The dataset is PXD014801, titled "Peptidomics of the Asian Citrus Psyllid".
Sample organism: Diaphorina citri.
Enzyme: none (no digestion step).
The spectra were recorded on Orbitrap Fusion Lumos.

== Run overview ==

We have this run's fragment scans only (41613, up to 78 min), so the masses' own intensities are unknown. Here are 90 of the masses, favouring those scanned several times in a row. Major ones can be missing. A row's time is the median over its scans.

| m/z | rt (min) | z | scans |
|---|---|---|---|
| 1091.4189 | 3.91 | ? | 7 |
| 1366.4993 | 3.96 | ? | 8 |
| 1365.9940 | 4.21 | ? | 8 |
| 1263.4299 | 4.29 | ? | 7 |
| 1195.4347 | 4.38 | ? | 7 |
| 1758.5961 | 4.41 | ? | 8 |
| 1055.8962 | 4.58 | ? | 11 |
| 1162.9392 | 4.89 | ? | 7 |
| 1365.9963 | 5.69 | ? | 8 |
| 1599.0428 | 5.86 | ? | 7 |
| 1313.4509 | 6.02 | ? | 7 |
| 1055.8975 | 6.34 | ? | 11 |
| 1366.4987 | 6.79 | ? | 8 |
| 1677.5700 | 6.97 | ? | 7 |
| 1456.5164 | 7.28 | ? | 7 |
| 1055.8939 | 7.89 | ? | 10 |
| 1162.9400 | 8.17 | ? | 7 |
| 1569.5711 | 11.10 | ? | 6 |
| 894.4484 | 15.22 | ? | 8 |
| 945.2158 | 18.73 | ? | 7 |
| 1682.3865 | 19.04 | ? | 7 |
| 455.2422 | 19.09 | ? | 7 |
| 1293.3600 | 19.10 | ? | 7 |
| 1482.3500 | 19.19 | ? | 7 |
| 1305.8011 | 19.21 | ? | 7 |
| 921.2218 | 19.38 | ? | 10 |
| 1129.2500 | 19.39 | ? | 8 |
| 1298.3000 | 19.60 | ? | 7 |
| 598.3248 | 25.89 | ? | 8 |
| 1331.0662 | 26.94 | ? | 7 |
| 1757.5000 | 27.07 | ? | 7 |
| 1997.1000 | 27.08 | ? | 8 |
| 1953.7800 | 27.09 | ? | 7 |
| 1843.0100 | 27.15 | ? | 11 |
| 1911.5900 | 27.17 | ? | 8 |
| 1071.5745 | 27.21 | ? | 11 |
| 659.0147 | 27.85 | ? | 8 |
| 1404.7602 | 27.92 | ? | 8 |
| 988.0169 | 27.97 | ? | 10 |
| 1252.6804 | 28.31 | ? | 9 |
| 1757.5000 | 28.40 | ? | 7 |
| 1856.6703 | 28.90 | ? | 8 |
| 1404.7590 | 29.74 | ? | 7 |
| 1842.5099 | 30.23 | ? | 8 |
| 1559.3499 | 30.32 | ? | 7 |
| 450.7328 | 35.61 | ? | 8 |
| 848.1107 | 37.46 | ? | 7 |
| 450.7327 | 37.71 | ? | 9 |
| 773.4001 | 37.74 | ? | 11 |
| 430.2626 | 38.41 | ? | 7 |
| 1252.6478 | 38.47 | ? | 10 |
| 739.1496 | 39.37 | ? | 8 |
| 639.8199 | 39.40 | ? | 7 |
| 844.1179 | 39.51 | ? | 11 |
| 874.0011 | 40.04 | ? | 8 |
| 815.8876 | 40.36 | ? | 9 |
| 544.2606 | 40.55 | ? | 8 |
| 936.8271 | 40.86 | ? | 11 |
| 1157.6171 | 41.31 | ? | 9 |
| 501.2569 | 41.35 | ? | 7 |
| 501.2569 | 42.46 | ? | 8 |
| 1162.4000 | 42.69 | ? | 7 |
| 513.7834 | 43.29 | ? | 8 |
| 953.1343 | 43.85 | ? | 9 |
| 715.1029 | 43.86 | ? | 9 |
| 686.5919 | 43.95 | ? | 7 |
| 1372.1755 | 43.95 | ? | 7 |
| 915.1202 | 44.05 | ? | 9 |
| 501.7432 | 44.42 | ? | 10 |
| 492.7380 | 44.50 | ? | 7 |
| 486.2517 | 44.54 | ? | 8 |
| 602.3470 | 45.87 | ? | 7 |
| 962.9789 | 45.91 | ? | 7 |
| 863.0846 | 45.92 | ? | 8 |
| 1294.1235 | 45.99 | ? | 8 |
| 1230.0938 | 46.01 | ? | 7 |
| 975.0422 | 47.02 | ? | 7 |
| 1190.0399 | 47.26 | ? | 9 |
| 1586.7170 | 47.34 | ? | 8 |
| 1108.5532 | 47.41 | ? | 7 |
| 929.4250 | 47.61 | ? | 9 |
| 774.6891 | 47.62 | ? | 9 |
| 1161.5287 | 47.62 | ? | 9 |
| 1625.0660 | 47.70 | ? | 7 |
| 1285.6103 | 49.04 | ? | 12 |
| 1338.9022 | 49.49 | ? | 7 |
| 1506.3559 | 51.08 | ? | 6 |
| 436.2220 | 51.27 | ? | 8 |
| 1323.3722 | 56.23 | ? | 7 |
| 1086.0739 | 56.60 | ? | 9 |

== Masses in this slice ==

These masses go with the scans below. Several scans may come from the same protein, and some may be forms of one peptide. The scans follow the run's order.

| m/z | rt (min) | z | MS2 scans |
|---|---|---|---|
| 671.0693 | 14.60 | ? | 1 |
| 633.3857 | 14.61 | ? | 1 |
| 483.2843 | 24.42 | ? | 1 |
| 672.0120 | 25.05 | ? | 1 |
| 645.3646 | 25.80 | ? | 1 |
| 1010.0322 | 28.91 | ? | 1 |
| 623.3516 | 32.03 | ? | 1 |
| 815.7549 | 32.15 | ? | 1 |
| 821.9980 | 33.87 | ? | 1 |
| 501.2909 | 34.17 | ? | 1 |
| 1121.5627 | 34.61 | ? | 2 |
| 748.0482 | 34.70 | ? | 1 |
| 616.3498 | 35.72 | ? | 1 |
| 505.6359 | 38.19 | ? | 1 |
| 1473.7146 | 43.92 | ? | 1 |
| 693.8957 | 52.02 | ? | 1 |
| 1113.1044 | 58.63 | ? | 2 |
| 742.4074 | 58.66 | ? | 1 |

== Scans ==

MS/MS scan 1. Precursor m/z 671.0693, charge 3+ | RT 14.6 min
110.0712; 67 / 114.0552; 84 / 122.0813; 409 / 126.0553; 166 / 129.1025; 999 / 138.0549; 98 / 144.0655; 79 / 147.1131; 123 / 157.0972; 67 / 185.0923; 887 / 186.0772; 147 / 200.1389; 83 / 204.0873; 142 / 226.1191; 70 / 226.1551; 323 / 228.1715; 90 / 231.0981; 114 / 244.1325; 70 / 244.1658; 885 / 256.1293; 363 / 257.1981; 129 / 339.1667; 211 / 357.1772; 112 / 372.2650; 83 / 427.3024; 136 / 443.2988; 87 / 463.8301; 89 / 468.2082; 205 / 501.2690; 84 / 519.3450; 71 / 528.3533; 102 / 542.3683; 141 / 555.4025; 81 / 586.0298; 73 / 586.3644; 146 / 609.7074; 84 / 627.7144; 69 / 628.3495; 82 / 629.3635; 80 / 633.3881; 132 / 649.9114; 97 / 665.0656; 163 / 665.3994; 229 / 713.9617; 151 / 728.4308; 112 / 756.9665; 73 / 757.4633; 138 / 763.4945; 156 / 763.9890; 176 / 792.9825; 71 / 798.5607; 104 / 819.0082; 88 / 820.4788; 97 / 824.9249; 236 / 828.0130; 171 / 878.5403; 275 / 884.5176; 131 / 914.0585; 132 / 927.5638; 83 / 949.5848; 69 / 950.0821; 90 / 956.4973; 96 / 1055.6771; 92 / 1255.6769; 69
Annotated peaks: 147.1131 is y1+; 244.1658 is y2+; 372.2650 is y3+; 443.2988 is y4+; 542.3683 is y5+; 798.5607 is y7+; 463.8301 is y8++; 528.3533 is y9++; 649.9114 is y11++; 713.9617 is y12++; 763.4945 is y13++; 828.0130 is y14++; 878.5403 is y15++; 586.0298 is y15+++; 914.0585 is y16++; 609.7074 is y16+++; 949.5848 is y17++; 633.3881 is y17+++; 114.0552 is b1+; 185.0923 is b2+; 256.1293 is b3+; 357.1772 is b4+; 956.4973 is b9+; 820.4788 is b15++; 884.5176 is b16++; 129.1025 is y1-H2O+; 226.1551 is y2-H2O+; 519.3450 is y9-H2O++; 819.0082 is y14-H2O++; 339.1667 is b4-H2O+; 468.2082 is b5-H2O+; 157.0972 is a2+; 665.0656 is parent-H2O+++; 665.3994 is parent-NH3+++; 200.1389 is internal-AK; 228.1715 is internal-VK; 231.0981 is internal-TE; 257.1981 is internal-KK; 427.3024 is internal-KKVA; 501.2690 is internal-KKDE; 586.3644 is y15+++ 13C; 950.0821 is y17++ 13C
Potential peptides:
  (+42.01)-AAATEVKKDEKKKVAKPK (99%)
Protein: Large ribosomal subunit protein eL33 (LOC103515989, A0A3Q0J764)

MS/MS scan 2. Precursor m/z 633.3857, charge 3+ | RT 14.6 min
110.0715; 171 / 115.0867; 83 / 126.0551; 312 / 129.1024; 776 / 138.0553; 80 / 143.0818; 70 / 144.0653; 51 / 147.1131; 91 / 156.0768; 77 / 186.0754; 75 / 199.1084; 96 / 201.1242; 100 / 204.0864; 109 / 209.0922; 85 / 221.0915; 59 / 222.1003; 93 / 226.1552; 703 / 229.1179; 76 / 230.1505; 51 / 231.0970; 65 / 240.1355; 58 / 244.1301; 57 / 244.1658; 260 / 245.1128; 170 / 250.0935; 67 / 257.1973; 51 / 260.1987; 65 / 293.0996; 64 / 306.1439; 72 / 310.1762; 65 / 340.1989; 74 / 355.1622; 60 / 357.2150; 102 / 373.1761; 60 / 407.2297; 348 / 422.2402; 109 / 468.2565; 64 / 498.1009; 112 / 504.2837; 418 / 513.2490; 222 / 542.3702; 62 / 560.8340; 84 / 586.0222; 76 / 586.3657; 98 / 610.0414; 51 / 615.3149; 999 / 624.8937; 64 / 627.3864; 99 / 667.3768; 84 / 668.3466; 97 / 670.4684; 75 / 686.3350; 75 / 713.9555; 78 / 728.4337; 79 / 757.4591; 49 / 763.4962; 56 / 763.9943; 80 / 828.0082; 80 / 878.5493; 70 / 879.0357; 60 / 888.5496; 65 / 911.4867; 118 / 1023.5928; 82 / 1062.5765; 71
Against scan 1, the neutral mass is about 113.05 Da lighter. The peaks in common include that scan's y1+, y2+, y5+, y12++, y13++ and y15++. Moved by the same mass, divided by the ion's charge: scan 1's b3+ to 143.0818 (b2+ here), b4+ to 244.1301 (b3+ here), b16++ to 828.0082 (b15++ here).
Annotated peaks: 147.1131 is y1+; 244.1658 is y2+; 542.3702 is y5+; 670.4684 is y6+; 713.9555 is y12++; 763.4962 is y13++; 878.5493 is y15++; 143.0818 is b2+; 244.1301 is b3+; 373.1761 is b4+; 728.4337 is b7+; 422.2402 is b8++; 828.0082 is b15++; 129.1024 is y1-H2O+; 226.1552 is y2-H2O+; 355.1622 is b4-H2O+; 115.0867 is a2+; 627.3864 is parent-H2O+++; 763.9943 is y13++ 13C
Potential peptides:
  AATEVKKDEKKKVAKPK (99%)
Protein: Large ribosomal subunit protein eL33 (LOC103515989, A0A3Q0J764)

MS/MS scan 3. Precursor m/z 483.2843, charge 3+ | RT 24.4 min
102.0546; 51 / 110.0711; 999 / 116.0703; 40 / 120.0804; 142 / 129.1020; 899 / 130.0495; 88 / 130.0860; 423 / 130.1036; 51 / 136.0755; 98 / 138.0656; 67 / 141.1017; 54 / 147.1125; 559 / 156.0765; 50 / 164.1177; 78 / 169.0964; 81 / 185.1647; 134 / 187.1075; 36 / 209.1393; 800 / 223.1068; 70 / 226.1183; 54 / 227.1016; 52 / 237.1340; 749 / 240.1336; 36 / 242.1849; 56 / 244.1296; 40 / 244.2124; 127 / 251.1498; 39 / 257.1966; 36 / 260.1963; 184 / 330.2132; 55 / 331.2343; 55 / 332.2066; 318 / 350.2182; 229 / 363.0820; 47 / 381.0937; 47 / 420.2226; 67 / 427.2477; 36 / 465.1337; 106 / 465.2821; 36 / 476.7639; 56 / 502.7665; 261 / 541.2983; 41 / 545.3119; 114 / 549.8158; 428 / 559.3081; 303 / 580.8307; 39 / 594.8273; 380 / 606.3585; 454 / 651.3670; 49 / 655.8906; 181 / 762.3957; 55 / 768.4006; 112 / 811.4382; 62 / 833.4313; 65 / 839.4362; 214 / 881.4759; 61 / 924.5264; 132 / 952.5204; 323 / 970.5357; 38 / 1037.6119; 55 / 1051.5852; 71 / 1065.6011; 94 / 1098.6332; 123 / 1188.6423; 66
Annotated peaks: 147.1125 is y1+; 260.1963 is y2+; 331.2343 is y3+; 1098.6332 is y10+; 549.8158 is y10++; 606.3585 is y11++; 655.8906 is y12++; 237.1340 is b2+; 350.2182 is b3+; 502.7665 is b9++; 559.3081 is b10++; 1188.6423 is b11+; 594.8273 is b11++; 651.3670 is b12++; 129.1020 is y1-H2O+; 130.0860 is y1-NH3+; 242.1849 is y2-H2O+; 541.2983 is y10-NH3++; 332.2066 is b3-H2O+; 209.1393 is a2+; 227.1016 is internal-PE; 102.0546 is E immonium; 110.0711 is H immonium; 130.1036 is y1-H2O+ 13C
Potential peptides:
  HVIPERSQGLALK (99%)
Protein: Uncharacterized protein LOC103508110 isoform X1 (LOC103508110, A0A3Q0IR07)

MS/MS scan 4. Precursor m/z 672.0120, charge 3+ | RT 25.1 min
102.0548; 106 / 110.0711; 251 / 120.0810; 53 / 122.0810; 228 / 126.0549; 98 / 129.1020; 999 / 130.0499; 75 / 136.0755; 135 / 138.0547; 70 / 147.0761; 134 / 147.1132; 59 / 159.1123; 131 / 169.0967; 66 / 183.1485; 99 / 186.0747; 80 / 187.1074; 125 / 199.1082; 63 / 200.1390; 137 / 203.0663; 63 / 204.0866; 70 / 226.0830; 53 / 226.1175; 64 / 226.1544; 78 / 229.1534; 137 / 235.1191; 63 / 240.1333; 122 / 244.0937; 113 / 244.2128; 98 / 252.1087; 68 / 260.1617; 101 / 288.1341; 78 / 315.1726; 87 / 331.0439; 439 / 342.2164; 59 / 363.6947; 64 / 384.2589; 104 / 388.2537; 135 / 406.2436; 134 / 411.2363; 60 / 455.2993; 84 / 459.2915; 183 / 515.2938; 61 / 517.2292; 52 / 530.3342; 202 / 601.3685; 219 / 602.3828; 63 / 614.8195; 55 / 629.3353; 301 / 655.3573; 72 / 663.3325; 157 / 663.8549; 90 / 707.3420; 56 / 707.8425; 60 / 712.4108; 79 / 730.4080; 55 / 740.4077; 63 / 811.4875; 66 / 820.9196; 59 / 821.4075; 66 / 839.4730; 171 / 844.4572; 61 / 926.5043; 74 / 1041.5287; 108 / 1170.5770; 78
Annotated peaks: 147.0761 is y1+; 260.1617 is y2+; 388.2537 is y3+; 459.2915 is y4+; 530.3342 is y5+; 601.3685 is y6+; 730.4080 is y7+; 844.4572 is y8+; 187.1074 is b2+; 515.2938 is b5+; 629.3353 is b6+; 315.1726 is b6++; 363.6947 is b7++; 839.4730 is b8+; 926.5043 is b9+; 1041.5287 is b10+; 1170.5770 is b11+; 707.3420 is b13++; 130.0499 is y1-NH3+; 712.4108 is y7-H2O+; 169.0967 is b2-H2O+; 240.1333 is b3-H2O+; 411.2363 is b8-H2O++; 159.1123 is a2+; 384.2589 is internal-AAKI; 102.0548 is E immonium; 707.8425 is b13++ 13C
Potential peptides:
  VSATRNPISDENEAAAKIQ (99%)
Protein: IQ domain-containing protein N (LOC103518168, A0A3Q0JFN5)

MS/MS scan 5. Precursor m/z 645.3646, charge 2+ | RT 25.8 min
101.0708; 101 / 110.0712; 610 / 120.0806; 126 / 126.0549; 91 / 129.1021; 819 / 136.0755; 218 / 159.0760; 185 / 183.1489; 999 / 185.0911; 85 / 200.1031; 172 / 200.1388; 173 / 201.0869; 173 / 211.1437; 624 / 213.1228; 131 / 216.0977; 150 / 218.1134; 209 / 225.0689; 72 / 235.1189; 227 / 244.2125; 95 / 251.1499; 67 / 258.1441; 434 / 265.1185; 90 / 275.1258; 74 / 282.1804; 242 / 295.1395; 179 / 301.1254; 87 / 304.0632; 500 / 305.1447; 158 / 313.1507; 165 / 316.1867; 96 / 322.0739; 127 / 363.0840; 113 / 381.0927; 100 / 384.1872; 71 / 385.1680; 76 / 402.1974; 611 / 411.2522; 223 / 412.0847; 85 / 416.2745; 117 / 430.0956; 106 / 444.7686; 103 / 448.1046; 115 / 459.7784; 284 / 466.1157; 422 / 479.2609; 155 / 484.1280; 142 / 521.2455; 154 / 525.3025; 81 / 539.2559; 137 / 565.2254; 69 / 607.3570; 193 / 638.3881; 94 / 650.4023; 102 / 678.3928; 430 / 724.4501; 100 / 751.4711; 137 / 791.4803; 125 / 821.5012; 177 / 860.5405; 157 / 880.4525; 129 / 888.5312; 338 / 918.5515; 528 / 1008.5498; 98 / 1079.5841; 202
Annotated peaks: 218.1134 is y2+; 305.1447 is y3+; 402.1974 is y4+; 539.2559 is y5+; 880.4525 is y8+; 1008.5498 is y9+; 1079.5841 is y10+; 211.1437 is b2+; 282.1804 is b3+; 525.3025 is b5+; 638.3881 is b6+; 751.4711 is b7+; 888.5312 is b8+; 444.7686 is b8++; 200.1031 is y2-H2O+; 201.0869 is y2-NH3+; 384.1872 is y4-H2O+; 385.1680 is y4-NH3+; 521.2455 is y5-H2O+; 183.1489 is a2+; 860.5405 is a8+; 295.1395 is internal-PSQ-H2O; 313.1507 is internal-PSQ; 479.2609 is internal-DLLH; 101.0708 is Q immonium; 110.0712 is H immonium
Potential peptides:
  PLAKDLLHPSQA (99%)
Protein: 40S ribosomal protein S27 (LOC103510550, Q0PXY2)

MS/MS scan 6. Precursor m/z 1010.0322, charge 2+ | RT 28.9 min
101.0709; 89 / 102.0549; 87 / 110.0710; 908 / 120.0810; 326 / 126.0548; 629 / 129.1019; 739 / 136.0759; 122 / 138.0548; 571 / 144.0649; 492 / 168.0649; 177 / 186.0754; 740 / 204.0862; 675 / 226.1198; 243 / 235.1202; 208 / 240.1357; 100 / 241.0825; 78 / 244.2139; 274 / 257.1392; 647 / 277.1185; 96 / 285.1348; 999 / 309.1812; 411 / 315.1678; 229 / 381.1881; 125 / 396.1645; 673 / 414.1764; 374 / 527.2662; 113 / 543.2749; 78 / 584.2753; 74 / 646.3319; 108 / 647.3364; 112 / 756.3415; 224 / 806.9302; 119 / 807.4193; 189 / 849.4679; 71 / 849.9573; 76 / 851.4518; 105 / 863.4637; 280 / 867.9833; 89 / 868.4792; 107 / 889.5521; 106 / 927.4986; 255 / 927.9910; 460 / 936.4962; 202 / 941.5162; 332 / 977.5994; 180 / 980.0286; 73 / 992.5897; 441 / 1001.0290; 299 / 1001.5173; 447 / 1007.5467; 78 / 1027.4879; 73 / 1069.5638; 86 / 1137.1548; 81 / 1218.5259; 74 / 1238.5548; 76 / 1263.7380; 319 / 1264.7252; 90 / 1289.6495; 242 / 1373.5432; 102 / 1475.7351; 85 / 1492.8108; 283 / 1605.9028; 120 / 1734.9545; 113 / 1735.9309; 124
Annotated peaks: 851.4518 is y7+; 1007.5467 is y8+; 1263.7380 is y10+; 1492.8108 is y13+; 1605.9028 is y14+; 1734.9545 is y15+; 867.9833 is y15++; 941.5162 is y16++; 285.1348 is b2+; 414.1764 is b3+; 527.2662 is b4+; 584.2753 is b5+; 756.3415 is b7+; 806.9302 is b14++; 863.4637 is b15++; 927.4986 is b16++; 277.1185 is y2-NH3+; 396.1645 is b3-H2O+; 257.1392 is a2+; 1001.0290 is parent-H2O++; 1001.5173 is parent-NH3++; 101.0709 is Q immonium; 102.0549 is E immonium; 110.0710 is H immonium; 120.0810 is F immonium; 868.4792 is y15++ 13C
Potential peptides:
  HFELGGDKKRKGQMIQF (99%)
Protein: 60S ribosomal protein L44 (LOC103512114, A0A1S3D651)

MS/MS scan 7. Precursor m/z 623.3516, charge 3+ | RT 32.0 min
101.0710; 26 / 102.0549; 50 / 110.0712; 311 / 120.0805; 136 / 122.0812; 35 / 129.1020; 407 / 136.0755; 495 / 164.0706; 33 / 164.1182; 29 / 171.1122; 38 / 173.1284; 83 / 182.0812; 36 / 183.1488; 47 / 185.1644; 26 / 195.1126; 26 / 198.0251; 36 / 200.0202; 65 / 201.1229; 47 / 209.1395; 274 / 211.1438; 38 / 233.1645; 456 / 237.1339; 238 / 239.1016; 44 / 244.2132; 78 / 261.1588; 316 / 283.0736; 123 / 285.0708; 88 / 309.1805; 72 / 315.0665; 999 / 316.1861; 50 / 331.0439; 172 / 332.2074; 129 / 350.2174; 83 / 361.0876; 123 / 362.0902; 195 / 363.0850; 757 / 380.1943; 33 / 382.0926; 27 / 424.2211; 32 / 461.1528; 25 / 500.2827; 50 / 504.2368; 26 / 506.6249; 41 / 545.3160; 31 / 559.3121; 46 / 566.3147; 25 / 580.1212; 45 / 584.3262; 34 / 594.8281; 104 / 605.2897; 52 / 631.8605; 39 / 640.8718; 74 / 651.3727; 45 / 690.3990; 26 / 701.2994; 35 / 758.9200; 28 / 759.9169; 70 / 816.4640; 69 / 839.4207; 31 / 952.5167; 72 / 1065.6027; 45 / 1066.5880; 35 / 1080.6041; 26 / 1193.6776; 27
Relative to scan 3, this peptide measures about 420.20 Da heavier. The peaks in common include scan 3's b2+, b3+, b10++, b11++ and b12++. Moved by the same mass, divided by the ion's charge: scan 3's y10++ to 759.9169 (y14++ here), y11++ to 816.4640 (y15++ here).
Annotated peaks: 182.0812 is y1+; 239.1016 is y2+; 759.9169 is y14++; 816.4640 is y15++; 237.1339 is b2+; 350.2174 is b3+; 559.3121 is b10++; 594.8281 is b11++; 651.3727 is b12++; 758.9200 is b14++; 164.0706 is y1-H2O+; 332.2074 is b3-H2O+; 209.1395 is a2+; 101.0710 is Q immonium; 102.0549 is E immonium; 110.0712 is H immonium; 136.0755 is Y immonium
Potential peptides:
  HVIPERSQGLALKSIGY (99%)
Protein: Uncharacterized protein LOC103508110 isoform X1 (LOC103508110, A0A3Q0IR07)

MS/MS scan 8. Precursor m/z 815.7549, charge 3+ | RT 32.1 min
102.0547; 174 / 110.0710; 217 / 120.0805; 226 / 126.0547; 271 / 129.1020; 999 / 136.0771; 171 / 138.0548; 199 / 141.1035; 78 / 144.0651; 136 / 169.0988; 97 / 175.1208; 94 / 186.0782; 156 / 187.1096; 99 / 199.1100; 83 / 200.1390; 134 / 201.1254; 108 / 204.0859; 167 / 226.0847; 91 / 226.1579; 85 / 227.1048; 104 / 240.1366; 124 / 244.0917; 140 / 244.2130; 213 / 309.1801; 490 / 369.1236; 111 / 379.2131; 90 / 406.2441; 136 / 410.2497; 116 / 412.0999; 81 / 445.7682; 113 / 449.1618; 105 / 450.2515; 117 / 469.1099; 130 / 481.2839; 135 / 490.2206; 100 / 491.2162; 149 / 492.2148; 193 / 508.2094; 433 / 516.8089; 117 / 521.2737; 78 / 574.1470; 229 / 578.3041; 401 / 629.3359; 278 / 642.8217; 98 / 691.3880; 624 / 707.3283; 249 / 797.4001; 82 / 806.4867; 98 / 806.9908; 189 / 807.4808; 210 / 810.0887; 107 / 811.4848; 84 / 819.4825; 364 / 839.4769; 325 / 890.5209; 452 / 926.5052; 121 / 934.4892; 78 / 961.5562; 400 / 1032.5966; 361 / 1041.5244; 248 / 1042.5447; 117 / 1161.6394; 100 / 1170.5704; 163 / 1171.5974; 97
Compared with scan 4, this peptide measures about 431.23 Da heavier. Recurring here: scan 4's b2+, b6+, b8+, b9+, b10+, b11+ and b13++. Moved by the same mass: scan 4's y1+ to 578.3041 (y5+ here), y2+ to 691.3880 (y6+ here), y3+ to 819.4825 (y7+ here), y4+ to 890.5209 (y8+ here), y5+ to 961.5562 (y9+ here).
Annotated peaks: 175.1208 is y1+; 379.2131 is y3+; 450.2515 is y4+; 578.3041 is y5+; 691.3880 is y6+; 819.4825 is y7+; 410.2497 is y7++; 890.5209 is y8+; 445.7682 is y8++; 961.5562 is y9+; 481.2839 is y9++; 1032.5966 is y10+; 516.8089 is y10++; 1161.6394 is y11+; 187.1096 is b2+; 629.3359 is b6+; 839.4769 is b8+; 926.5052 is b9+; 1041.5244 is b10+; 521.2737 is b10++; 1170.5704 is b11+; 642.8217 is b12++; 707.3283 is b13++; 934.4892 is b18++; 169.0988 is b2-H2O+; 240.1366 is b3-H2O+; 811.4848 is a8+; 810.0887 is parent-NH3+++; 200.1390 is internal-AK; 201.1254 is internal-IS; 226.0847 is internal-EN-H2O; 244.0917 is internal-EN; 102.0547 is E immonium; 120.0805 is F immonium
Potential peptides:
  VSATRNPISDENEAAAKIQAGFR (99%)
Protein: IQ domain-containing protein N (LOC103518168, A0A3Q0JFN5)

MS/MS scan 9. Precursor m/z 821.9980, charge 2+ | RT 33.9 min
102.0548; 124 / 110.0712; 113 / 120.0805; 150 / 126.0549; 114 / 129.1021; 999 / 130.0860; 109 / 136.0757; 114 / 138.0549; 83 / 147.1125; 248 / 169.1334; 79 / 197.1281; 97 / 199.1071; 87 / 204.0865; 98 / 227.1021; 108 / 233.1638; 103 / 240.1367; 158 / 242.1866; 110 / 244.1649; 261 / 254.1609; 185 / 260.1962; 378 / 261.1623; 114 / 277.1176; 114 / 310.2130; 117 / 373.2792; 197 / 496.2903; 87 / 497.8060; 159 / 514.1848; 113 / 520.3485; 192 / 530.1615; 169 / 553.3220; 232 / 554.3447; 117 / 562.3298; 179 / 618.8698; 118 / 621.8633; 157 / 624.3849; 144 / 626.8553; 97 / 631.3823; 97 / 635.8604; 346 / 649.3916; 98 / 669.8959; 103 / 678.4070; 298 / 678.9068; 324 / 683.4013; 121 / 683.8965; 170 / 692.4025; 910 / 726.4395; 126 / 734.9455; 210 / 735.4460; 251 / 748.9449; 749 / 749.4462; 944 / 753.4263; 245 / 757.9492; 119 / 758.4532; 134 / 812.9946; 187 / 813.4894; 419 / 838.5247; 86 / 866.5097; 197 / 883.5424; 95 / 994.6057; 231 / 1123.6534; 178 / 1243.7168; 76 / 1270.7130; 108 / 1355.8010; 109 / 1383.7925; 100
Annotated peaks: 147.1125 is y1+; 260.1962 is y2+; 373.2792 is y3+; 520.3485 is y4+; 649.3916 is y5+; 254.1609 is b2+; 496.2903 is b4+; 624.3849 is b5+; 753.4263 is b6+; 866.5097 is b7+; 994.6057 is b8+; 497.8060 is b8++; 1123.6534 is b9+; 562.3298 is b9++; 1270.7130 is b10+; 635.8604 is b10++; 1383.7925 is b11+; 692.4025 is b11++; 748.9449 is b12++; 129.1021 is y1-H2O+; 130.0860 is y1-NH3+; 242.1866 is y2-H2O+; 631.3823 is y5-H2O+; 553.3220 is b9-H2O++; 626.8553 is b10-H2O++; 683.4013 is b11-H2O++; 683.8965 is b11-NH3++; 1355.8010 is a11+; 812.9946 is parent-H2O++; 813.4894 is parent-NH3++; 277.1176 is internal-EF; 102.0548 is E immonium; 120.0805 is F immonium; 749.4462 is b12++ 13C
Potential peptides:
  PREIKEIKEFLLK (99%)
Protein: Large ribosomal subunit protein eL38 (LOC103514770, A0A1S3DAN0)

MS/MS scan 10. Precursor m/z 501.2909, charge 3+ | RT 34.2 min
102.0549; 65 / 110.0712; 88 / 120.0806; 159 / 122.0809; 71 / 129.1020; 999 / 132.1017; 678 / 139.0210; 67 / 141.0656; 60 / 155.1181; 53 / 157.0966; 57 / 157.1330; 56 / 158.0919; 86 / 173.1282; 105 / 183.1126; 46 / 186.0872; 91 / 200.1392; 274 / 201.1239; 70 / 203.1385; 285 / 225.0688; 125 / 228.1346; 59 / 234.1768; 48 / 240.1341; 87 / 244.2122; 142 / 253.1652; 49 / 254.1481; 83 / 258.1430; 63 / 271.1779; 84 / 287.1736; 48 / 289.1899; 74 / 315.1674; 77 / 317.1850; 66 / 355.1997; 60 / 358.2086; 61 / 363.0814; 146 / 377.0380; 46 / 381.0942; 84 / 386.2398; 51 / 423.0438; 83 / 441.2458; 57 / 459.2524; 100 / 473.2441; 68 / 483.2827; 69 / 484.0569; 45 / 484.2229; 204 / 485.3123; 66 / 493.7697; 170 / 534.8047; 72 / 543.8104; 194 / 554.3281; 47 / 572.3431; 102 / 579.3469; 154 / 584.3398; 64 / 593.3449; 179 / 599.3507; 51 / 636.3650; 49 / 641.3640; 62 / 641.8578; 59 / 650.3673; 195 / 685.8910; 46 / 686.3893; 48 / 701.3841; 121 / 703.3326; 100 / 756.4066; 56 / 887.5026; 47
Annotated peaks: 132.1017 is y1+; 203.1385 is y2+; 317.1850 is y3+; 200.1392 is b2+; 271.1779 is b3+; 358.2086 is b4+; 459.2524 is b5+; 572.3431 is b6+; 701.3841 is b7+; 543.8104 is b11++; 593.3449 is b12++; 650.3673 is b13++; 685.8910 is b14++; 183.1126 is b2-NH3+; 253.1652 is b3-H2O+; 254.1481 is b3-NH3+; 441.2458 is b5-H2O+; 554.3281 is b6-H2O+; 534.8047 is b11-H2O++; 584.3398 is b12-H2O++; 641.3640 is b13-H2O++; 641.8578 is b13-NH3++; 129.1020 is internal-GV-CO; 157.0966 is internal-GV; 158.0919 is internal-NA-CO; 173.1282 is internal-SL-CO; 186.0872 is internal-NA; 201.1239 is internal-SL; 240.1341 is internal-EK-H2O; 258.1430 is internal-EK; 287.1736 is internal-KAS; 386.2398 is internal-KSLG; 102.0549 is E immonium; 686.3893 is b14++ 13C
Potential peptides:
  AKASTLEKSLGVNAL (99%)
Protein: Keratin-associated protein 5-3-like (LOC103514453, A0A1S3DA26) (or a close relative)

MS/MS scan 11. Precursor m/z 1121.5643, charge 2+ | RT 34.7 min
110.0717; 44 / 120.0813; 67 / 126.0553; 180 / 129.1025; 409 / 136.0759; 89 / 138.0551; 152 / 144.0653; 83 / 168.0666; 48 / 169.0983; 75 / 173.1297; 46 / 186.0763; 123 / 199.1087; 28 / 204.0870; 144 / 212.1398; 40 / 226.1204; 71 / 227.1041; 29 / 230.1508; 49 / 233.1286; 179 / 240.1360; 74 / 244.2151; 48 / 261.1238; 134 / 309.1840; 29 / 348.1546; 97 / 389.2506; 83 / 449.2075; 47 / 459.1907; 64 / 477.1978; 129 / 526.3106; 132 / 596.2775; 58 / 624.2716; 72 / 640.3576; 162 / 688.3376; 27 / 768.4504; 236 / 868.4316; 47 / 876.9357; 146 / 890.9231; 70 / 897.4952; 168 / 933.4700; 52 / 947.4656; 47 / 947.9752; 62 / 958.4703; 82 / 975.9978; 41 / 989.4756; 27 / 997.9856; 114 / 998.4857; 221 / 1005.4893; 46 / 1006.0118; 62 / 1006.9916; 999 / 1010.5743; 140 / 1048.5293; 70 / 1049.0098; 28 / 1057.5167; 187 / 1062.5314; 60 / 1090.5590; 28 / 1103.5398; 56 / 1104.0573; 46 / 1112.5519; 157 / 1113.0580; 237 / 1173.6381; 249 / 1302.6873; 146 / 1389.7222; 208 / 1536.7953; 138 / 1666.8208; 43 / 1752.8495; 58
Annotated peaks: 389.2506 is y3+; 526.3106 is y4+; 640.3576 is y5+; 768.4504 is y6+; 897.4952 is y7+; 1010.5743 is y8+; 1173.6381 is y9+; 1302.6873 is y10+; 1389.7222 is y11+; 1536.7953 is y12+; 1752.8495 is y14+; 876.9357 is y14++; 958.4703 is y15++; 1006.9916 is y16++; 1057.5167 is y17++; 230.1508 is b2+; 1005.4893 is b16++; 868.4316 is y14-NH3++; 997.9856 is y16-H2O++; 998.4857 is y16-NH3++; 1049.0098 is y17-NH3++; 212.1398 is b2-H2O+; 688.3376 is b6-H2O+; 1112.5519 is parent-H2O++; 1113.0580 is parent-NH3++; 199.1087 is internal-TP; 233.1286 is internal-PY-CO; 261.1238 is internal-PY; 348.1546 is internal-PYS; 449.2075 is internal-TPYS; 477.1978 is internal-PYSE; 624.2716 is internal-PYSEF; 110.0717 is H immonium; 120.0813 is F immonium; 136.0759 is Y immonium
Potential peptides:
  KTPYSEFSEYLEKNHRIT (99%)
Protein: Small ribosomal subunit protein uS5 (LOC103510157, Q0PXW7)

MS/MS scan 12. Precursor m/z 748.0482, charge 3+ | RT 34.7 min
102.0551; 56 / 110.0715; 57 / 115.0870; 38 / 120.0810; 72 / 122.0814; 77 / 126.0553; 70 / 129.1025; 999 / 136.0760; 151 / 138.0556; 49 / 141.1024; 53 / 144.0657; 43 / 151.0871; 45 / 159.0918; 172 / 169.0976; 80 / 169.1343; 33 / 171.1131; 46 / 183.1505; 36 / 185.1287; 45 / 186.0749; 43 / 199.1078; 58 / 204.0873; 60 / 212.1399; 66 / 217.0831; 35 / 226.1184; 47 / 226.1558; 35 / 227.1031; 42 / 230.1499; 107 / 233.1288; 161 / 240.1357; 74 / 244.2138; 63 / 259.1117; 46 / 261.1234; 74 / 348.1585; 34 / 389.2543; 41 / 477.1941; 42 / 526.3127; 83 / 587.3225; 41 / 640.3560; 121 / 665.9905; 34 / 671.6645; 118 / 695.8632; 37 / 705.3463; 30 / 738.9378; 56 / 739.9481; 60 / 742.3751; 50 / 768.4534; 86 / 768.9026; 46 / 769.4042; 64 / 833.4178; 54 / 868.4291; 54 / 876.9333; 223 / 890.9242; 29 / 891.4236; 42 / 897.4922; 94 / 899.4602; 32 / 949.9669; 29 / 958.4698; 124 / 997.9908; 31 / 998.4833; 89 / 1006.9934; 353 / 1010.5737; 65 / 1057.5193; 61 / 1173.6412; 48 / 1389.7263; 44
Same neutral mass as scan 11, at another charge and at about the same time. The peaks in common include scan 11's y7+, y8+, y9+, y11+, y14++, y15++, y16++ and y17++.
Annotated peaks: 389.2543 is y3+; 526.3127 is y4+; 640.3560 is y5+; 768.4534 is y6+; 897.4922 is y7+; 1010.5737 is y8+; 1173.6412 is y9+; 587.3225 is y9++; 1389.7263 is y11+; 768.9026 is y12++; 833.4178 is y13++; 876.9333 is y14++; 958.4698 is y15++; 1006.9934 is y16++; 671.6645 is y16+++; 1057.5193 is y17++; 705.3463 is y17+++; 230.1499 is b2+; 102.0551 is y1-H2O+; 868.4291 is y14-NH3++; 949.9669 is y15-NH3++; 997.9908 is y16-H2O++; 998.4833 is y16-NH3++; 212.1399 is b2-H2O+; 742.3751 is parent-NH3+++; 171.1131 is internal-TP-CO; 199.1078 is internal-TP; 217.0831 is internal-SE; 233.1288 is internal-PY-CO; 261.1234 is internal-PY; 348.1585 is internal-PYS; 110.0715 is H immonium; 120.0810 is F immonium; 136.0760 is Y immonium; 769.4042 is y12++ 13C
Potential peptides:
  KTPYSEFSEYLEKNHRIT (90%)
Protein: Small ribosomal subunit protein uS5 (LOC103510157, Q0PXW7)

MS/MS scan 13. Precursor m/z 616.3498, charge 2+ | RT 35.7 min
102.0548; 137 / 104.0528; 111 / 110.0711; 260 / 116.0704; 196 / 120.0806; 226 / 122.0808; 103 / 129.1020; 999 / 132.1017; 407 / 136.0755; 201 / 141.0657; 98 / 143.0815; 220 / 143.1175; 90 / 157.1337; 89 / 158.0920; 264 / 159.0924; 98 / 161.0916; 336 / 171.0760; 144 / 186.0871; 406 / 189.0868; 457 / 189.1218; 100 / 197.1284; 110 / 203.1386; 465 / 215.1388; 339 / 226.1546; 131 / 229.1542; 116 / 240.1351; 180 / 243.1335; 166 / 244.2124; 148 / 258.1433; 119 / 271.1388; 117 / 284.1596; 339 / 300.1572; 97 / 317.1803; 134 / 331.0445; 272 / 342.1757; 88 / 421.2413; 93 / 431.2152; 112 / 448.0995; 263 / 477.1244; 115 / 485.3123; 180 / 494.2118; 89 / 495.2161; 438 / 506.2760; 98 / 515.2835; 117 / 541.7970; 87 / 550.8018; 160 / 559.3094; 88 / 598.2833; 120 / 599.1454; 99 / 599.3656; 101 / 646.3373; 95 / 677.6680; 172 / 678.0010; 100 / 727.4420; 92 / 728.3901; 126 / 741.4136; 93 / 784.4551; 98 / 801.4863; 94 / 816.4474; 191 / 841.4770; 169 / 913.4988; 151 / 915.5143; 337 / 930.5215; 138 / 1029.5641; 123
Relative to scan 10, the neutral mass is about 270.17 Da lighter. Recurring here: that scan's y1+, y2+ and y3+. Moved by the same mass, divided by the ion's charge: that scan's b5+ to 189.0868 (b2+ here), b7+ to 431.2152 (b4+ here), b13++ to 515.2835 (b10++ here), b14++ to 550.8018 (b11++ here).
Annotated peaks: 132.1017 is y1+; 203.1386 is y2+; 317.1803 is y3+; 801.4863 is y8+; 930.5215 is y9+; 189.0868 is b2+; 431.2152 is b4+; 559.3094 is b5+; 646.3373 is b6+; 816.4474 is b8+; 915.5143 is b9+; 1029.5641 is b10+; 515.2835 is b10++; 550.8018 is b11++; 300.1572 is y3-NH3+; 784.4551 is y8-NH3+; 913.4988 is y9-NH3+; 171.0760 is b2-H2O+; 284.1596 is b3-H2O+; 741.4136 is b7-H2O+; 506.2760 is b10-H2O++; 541.7970 is b11-H2O++; 161.0916 is a2+; 240.1351 is internal-SLG-H2O; 258.1433 is internal-SLG; 271.1388 is internal-GVN; 342.1757 is internal-GVNA; 102.0548 is E immonium
Potential peptides:
  STLEKSLGVNAL (99%)
Protein: Keratin-associated protein 5-3-like (LOC103514453, A0A1S3DA26) (or a close relative)

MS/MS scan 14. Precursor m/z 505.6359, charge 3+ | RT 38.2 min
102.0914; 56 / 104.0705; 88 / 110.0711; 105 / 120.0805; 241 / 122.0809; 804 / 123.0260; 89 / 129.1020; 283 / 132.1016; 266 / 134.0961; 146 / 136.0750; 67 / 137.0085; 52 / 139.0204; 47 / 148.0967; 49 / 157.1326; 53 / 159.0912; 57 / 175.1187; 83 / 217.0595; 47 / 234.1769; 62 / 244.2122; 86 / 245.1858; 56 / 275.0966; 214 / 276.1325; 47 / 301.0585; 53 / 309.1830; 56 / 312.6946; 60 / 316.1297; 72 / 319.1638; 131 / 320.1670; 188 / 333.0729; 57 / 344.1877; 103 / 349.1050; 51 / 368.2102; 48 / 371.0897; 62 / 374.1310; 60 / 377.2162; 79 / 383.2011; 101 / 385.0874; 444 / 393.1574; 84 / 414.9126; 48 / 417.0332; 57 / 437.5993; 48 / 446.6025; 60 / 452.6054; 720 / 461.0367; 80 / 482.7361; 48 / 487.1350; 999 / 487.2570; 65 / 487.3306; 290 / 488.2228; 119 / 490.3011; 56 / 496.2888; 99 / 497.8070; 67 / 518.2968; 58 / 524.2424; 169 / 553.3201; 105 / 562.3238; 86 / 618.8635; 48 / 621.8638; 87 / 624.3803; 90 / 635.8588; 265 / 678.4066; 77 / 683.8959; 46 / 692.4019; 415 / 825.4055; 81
Against scan 9, this peptide measures about 128.10 Da lighter. Recurring here: scan 9's b4+, b5+, b8++, b9++, b10++ and b11++. Moved by the same mass: scan 9's y2+ to 132.1016 (y1+ here), y3+ to 245.1858 (y2+ here).
Annotated peaks: 132.1016 is y1+; 245.1858 is y2+; 383.2011 is b3+; 496.2888 is b4+; 624.3803 is b5+; 312.6946 is b5++; 377.2162 is b6++; 497.8070 is b8++; 562.3238 is b9++; 635.8588 is b10++; 692.4019 is b11++; 368.2102 is b6-H2O++; 553.3201 is b9-H2O++; 683.8959 is b11-NH3++; 518.2968 is internal-IKEF; 120.0805 is F immonium
Potential peptides:
  PREIKEIKEFLL (99%)
Protein: Large ribosomal subunit protein eL38 (LOC103514770, A0A1S3DAN0)

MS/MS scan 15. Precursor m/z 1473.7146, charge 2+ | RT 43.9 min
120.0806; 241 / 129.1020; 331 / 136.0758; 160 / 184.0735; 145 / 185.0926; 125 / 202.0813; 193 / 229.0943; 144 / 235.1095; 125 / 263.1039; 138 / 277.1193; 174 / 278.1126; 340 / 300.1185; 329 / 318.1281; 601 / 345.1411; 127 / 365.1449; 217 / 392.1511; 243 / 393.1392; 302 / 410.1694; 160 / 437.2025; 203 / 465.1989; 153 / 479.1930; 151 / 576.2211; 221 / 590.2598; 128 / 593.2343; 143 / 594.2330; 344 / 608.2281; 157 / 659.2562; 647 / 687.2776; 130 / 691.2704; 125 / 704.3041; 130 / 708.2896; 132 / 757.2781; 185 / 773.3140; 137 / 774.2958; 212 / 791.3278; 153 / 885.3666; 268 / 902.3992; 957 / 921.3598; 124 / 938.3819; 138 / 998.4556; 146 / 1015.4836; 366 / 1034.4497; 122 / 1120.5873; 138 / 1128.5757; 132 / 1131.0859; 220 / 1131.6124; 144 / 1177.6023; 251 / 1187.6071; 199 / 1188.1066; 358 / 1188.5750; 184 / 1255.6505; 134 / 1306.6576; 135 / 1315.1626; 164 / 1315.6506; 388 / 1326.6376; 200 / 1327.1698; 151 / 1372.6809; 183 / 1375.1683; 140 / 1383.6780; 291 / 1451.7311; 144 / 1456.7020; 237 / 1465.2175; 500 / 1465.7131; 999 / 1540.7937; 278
Annotated peaks: 410.1694 is y3+; 687.2776 is y5+; 774.2958 is y6+; 902.3992 is y7+; 1015.4836 is y8+; 1128.5757 is y9+; 1540.7937 is y12+; 1315.1626 is y21++; 1372.6809 is y22++; 318.1281 is b3+; 465.1989 is b4+; 594.2330 is b5+; 708.2896 is b6+; 938.3819 is b8+; 1187.6071 is b20++; 278.1126 is y2-H2O+; 393.1392 is y3-NH3+; 757.2781 is y6-NH3+; 885.3666 is y7-NH3+; 998.4556 is y8-NH3+; 1306.6576 is y21-NH3++; 185.0926 is b2-H2O+; 300.1185 is b3-H2O+; 576.2211 is b5-H2O+; 691.2704 is b6-NH3+; 791.3278 is b7-H2O+; 921.3598 is b8-NH3+; 1034.4497 is b9-NH3+; 437.2025 is a4+; 1465.2175 is parent-NH3++; 184.0735 is internal-SN-H2O; 202.0813 is internal-SN; 229.0943 is internal-NN; 235.1095 is internal-DF-CO; 263.1039 is internal-DF; 277.1193 is internal-FE; 345.1411 is internal-ENT; 365.1449 is internal-SNY; 479.1930 is internal-SNYN; 120.0806 is F immonium; 136.0758 is Y immonium; 1188.1066 is b20++ 13C; 1465.7131 is parent-NH3++ 13C
Potential peptides:
  TTDFENTELNQIRQQLLKSNYNNY (99%)
Protein: Uncharacterized protein LOC103514764 (LOC103514764, A0A3Q0J478)

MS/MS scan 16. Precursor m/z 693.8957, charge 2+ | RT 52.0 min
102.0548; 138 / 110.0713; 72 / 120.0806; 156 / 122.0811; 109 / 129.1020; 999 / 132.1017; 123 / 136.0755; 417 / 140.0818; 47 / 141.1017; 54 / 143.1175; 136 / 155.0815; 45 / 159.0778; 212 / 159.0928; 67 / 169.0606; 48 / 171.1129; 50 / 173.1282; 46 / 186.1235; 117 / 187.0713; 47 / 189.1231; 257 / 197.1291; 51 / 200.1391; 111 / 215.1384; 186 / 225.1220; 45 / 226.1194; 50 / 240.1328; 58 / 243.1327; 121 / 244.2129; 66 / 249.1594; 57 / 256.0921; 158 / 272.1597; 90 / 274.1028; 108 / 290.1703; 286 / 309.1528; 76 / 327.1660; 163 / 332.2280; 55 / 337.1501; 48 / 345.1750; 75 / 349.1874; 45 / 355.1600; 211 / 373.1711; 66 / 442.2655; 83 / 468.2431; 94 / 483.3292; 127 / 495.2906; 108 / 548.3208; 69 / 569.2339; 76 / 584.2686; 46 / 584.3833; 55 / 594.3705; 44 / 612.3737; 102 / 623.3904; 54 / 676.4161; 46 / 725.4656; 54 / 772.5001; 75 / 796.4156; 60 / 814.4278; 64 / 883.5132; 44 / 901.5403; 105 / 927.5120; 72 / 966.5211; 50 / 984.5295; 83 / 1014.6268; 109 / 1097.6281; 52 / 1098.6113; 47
Annotated peaks: 132.1017 is y1+; 189.1231 is y2+; 290.1703 is y3+; 901.5403 is y9+; 1014.6268 is y10+; 187.0713 is b2+; 274.1028 is b3+; 373.1711 is b4+; 814.4278 is b8+; 927.5120 is b9+; 984.5295 is b10+; 1097.6281 is b11+; 171.1129 is y2-H2O+; 272.1597 is y3-H2O+; 442.2655 is y5-H2O+; 169.0606 is b2-H2O+; 256.0921 is b3-H2O+; 355.1600 is b4-H2O+; 468.2431 is b5-H2O+; 796.4156 is b8-H2O+; 966.5211 is b10-H2O+; 102.0548 is a1+; 159.0778 is a2+; 345.1750 is a4+
Potential peptides:
  EGSVLEKALGLTGL (99%)
Protein: Keratin-associated protein 5-3-like (LOC103514453, A0A1S3DA26) (or a close relative)

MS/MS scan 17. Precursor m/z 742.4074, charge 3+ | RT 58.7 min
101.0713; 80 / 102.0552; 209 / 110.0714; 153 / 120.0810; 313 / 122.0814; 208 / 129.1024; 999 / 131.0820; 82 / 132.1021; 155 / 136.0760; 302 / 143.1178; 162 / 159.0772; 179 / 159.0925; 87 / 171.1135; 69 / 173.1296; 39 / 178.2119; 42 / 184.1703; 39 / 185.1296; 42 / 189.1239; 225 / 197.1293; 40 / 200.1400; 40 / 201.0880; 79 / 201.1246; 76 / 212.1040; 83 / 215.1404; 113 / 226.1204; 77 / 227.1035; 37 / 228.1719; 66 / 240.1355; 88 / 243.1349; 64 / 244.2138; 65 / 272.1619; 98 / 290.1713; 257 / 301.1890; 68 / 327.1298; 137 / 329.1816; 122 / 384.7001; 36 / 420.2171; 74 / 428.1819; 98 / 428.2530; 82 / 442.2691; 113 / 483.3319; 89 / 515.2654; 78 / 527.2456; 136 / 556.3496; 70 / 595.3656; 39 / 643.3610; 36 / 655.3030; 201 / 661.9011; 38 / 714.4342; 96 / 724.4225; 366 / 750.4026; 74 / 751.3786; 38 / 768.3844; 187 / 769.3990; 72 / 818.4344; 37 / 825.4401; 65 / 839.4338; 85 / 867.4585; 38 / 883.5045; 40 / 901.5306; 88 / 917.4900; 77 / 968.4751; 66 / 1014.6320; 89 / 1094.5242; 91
Relative to scan 16, the neutral mass is about 838.42 Da heavier. The peaks in common include scan 16's y1+, y2+, y3+, y9+ and y10+.
Annotated peaks: 132.1021 is y1+; 189.1239 is y2+; 290.1713 is y3+; 901.5306 is y9+; 1014.6320 is y10+; 212.1040 is b2+; 327.1298 is b3+; 428.1819 is b4+; 527.2456 is b5+; 655.3030 is b6+; 768.3844 is b7+; 839.4338 is b8+; 968.4751 is b9+; 171.1135 is y2-H2O+; 272.1619 is y3-H2O+; 442.2691 is y5-H2O+; 1094.5242 is b11-H2O+; 329.1816 is internal-TVQ; 101.0713 is Q immonium; 102.0552 is E immonium
Potential peptides:
  PNDTVQLAEGSVLEKALGLTGL (99%)
Protein: Keratin-associated protein 5-3-like (LOC103514453, A0A1S3DA26) (or a close relative)

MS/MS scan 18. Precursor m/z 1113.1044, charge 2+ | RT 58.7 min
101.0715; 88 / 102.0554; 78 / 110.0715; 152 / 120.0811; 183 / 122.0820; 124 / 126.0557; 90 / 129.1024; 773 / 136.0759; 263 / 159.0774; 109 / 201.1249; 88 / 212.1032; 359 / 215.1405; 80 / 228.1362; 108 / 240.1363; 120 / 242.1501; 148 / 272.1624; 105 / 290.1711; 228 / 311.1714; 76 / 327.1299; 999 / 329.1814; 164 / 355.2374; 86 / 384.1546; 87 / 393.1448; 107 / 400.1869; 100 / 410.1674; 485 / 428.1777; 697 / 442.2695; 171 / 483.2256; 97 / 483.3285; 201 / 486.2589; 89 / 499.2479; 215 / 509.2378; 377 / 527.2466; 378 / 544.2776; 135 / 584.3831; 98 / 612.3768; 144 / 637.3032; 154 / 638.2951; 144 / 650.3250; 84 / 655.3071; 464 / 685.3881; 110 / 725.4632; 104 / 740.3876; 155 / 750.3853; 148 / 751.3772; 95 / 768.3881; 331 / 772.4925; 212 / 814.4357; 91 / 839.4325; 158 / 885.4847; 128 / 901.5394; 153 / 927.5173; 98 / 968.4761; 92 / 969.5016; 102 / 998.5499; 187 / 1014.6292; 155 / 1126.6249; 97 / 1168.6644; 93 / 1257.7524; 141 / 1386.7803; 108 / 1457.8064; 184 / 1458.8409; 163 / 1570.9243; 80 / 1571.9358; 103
Same neutral mass as scan 17, at another charge and at about the same time. Shared peaks include scan 17's b5+, b6+, b7+, b8+, b9+, y3+, y9+ and y10+.
Annotated peaks: 290.1711 is y3+; 772.4925 is y8+; 901.5394 is y9+; 1014.6292 is y10+; 1257.7524 is y13+; 1386.7803 is y14+; 1457.8064 is y15+; 1570.9243 is y16+; 212.1032 is b2+; 327.1299 is b3+; 428.1777 is b4+; 527.2466 is b5+; 655.3071 is b6+; 768.3881 is b7+; 839.4325 is b8+; 968.4761 is b9+; 272.1624 is y3-H2O+; 442.2695 is y5-H2O+; 685.3881 is y14-NH3++; 998.5499 is y20-H2O++; 410.1674 is b4-H2O+; 509.2378 is b5-H2O+; 637.3032 is b6-H2O+; 750.3853 is b7-H2O+; 499.2479 is a5+; 159.0774 is internal-TG; 201.1249 is internal-TV; 215.1405 is internal-LT; 228.1362 is internal-VQ; 242.1501 is internal-QL; 311.1714 is internal-TVQ-H2O; 329.1814 is internal-TVQ; 355.2374 is internal-ALGL; 101.0715 is Q immonium; 102.0554 is E immonium; 1571.9358 is y16+ 13C
Potential peptides:
  PNDTVQLAEGSVLEKALGLTGL (99%)
Protein: Keratin-associated protein 5-3-like (LOC103514453, A0A1S3DA26) (or a close relative)

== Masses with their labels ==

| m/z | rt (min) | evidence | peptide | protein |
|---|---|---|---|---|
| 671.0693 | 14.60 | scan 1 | (+42.01)-AAATEVKKDEKKKVAKPK | Large ribosomal subunit protein eL33 (A0A3Q0J764) |
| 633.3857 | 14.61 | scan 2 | AATEVKKDEKKKVAKPK | Large ribosomal subunit protein eL33 (A0A3Q0J764) |
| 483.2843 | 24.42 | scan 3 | HVIPERSQGLALK | Uncharacterized protein LOC103508110 isoform X1 (A0A3Q0IR07) |
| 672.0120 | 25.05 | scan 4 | VSATRNPISDENEAAAKIQ | IQ domain-containing protein N (A0A3Q0JFN5) |
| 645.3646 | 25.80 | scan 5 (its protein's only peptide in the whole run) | PLAKDLLHPSQA | 40S ribosomal protein S27 (Q0PXY2) (rests on one peptide) |
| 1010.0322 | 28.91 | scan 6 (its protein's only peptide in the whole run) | HFELGGDKKRKGQMIQF | 60S ribosomal protein L44 (A0A1S3D651) (rests on one peptide) |
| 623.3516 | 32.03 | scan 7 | HVIPERSQGLALKSIGY | Uncharacterized protein LOC103508110 isoform X1 (A0A3Q0IR07) |
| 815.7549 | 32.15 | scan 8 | VSATRNPISDENEAAAKIQAGFR | IQ domain-containing protein N (A0A3Q0JFN5) |
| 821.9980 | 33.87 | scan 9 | PREIKEIKEFLLK | Large ribosomal subunit protein eL38 (A0A1S3DAN0) |
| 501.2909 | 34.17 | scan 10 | AKASTLEKSLGVNAL | Keratin-associated protein 5-3-like (A0A1S3DA26) (or a close relative) |
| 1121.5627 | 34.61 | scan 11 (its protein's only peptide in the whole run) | KTPYSEFSEYLEKNHRIT | Small ribosomal subunit protein uS5 (Q0PXW7) (rests on one peptide) |
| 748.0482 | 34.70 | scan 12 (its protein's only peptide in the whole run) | KTPYSEFSEYLEKNHRIT | Small ribosomal subunit protein uS5 (Q0PXW7) (rests on one peptide) |
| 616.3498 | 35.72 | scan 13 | STLEKSLGVNAL | Keratin-associated protein 5-3-like (A0A1S3DA26) (or a close relative) |
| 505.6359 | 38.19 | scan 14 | PREIKEIKEFLL | Large ribosomal subunit protein eL38 (A0A1S3DAN0) |
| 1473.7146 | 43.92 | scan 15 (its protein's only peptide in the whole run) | TTDFENTELNQIRQQLLKSNYNNY | Uncharacterized protein LOC103514764 (A0A3Q0J478) (rests on one peptide) |
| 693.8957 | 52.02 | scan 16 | EGSVLEKALGLTGL | Keratin-associated protein 5-3-like (A0A1S3DA26) (or a close relative) |
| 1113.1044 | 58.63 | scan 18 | PNDTVQLAEGSVLEKALGLTGL | Keratin-associated protein 5-3-like (A0A1S3DA26) (or a close relative) |
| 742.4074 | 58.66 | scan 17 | PNDTVQLAEGSVLEKALGLTGL | Keratin-associated protein 5-3-like (A0A1S3DA26) (or a close relative) |

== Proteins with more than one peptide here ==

- Scans 1 and 2: 2 peptides of Large ribosomal subunit protein eL33 (LOC103515989, A0A3Q0J764). These scans cover residues 2-19 of its 172 residues.
- Scans 3 and 7: 2 peptides of Uncharacterized protein LOC103508110 isoform X1 (LOC103508110, A0A3Q0IR07). These scans cover residues 443-459 of its 459 residues.
- Scans 4 and 8: 2 peptides of IQ domain-containing protein N (LOC103518168, A0A3Q0JFN5). These scans cover residues 2-24 of its 109 residues.
- Scans 9 and 14: 2 peptides of Large ribosomal subunit protein eL38 (LOC103514770, A0A1S3DAN0). These scans cover residues 2-14 of its 78 residues.
- Scans 10, 13, 16, 17 and 18: 4 peptides of Keratin-associated protein 5-3-like (LOC103514453, A0A1S3DA26). These scans cover residues 35-49 and 112-133 of its 179 residues.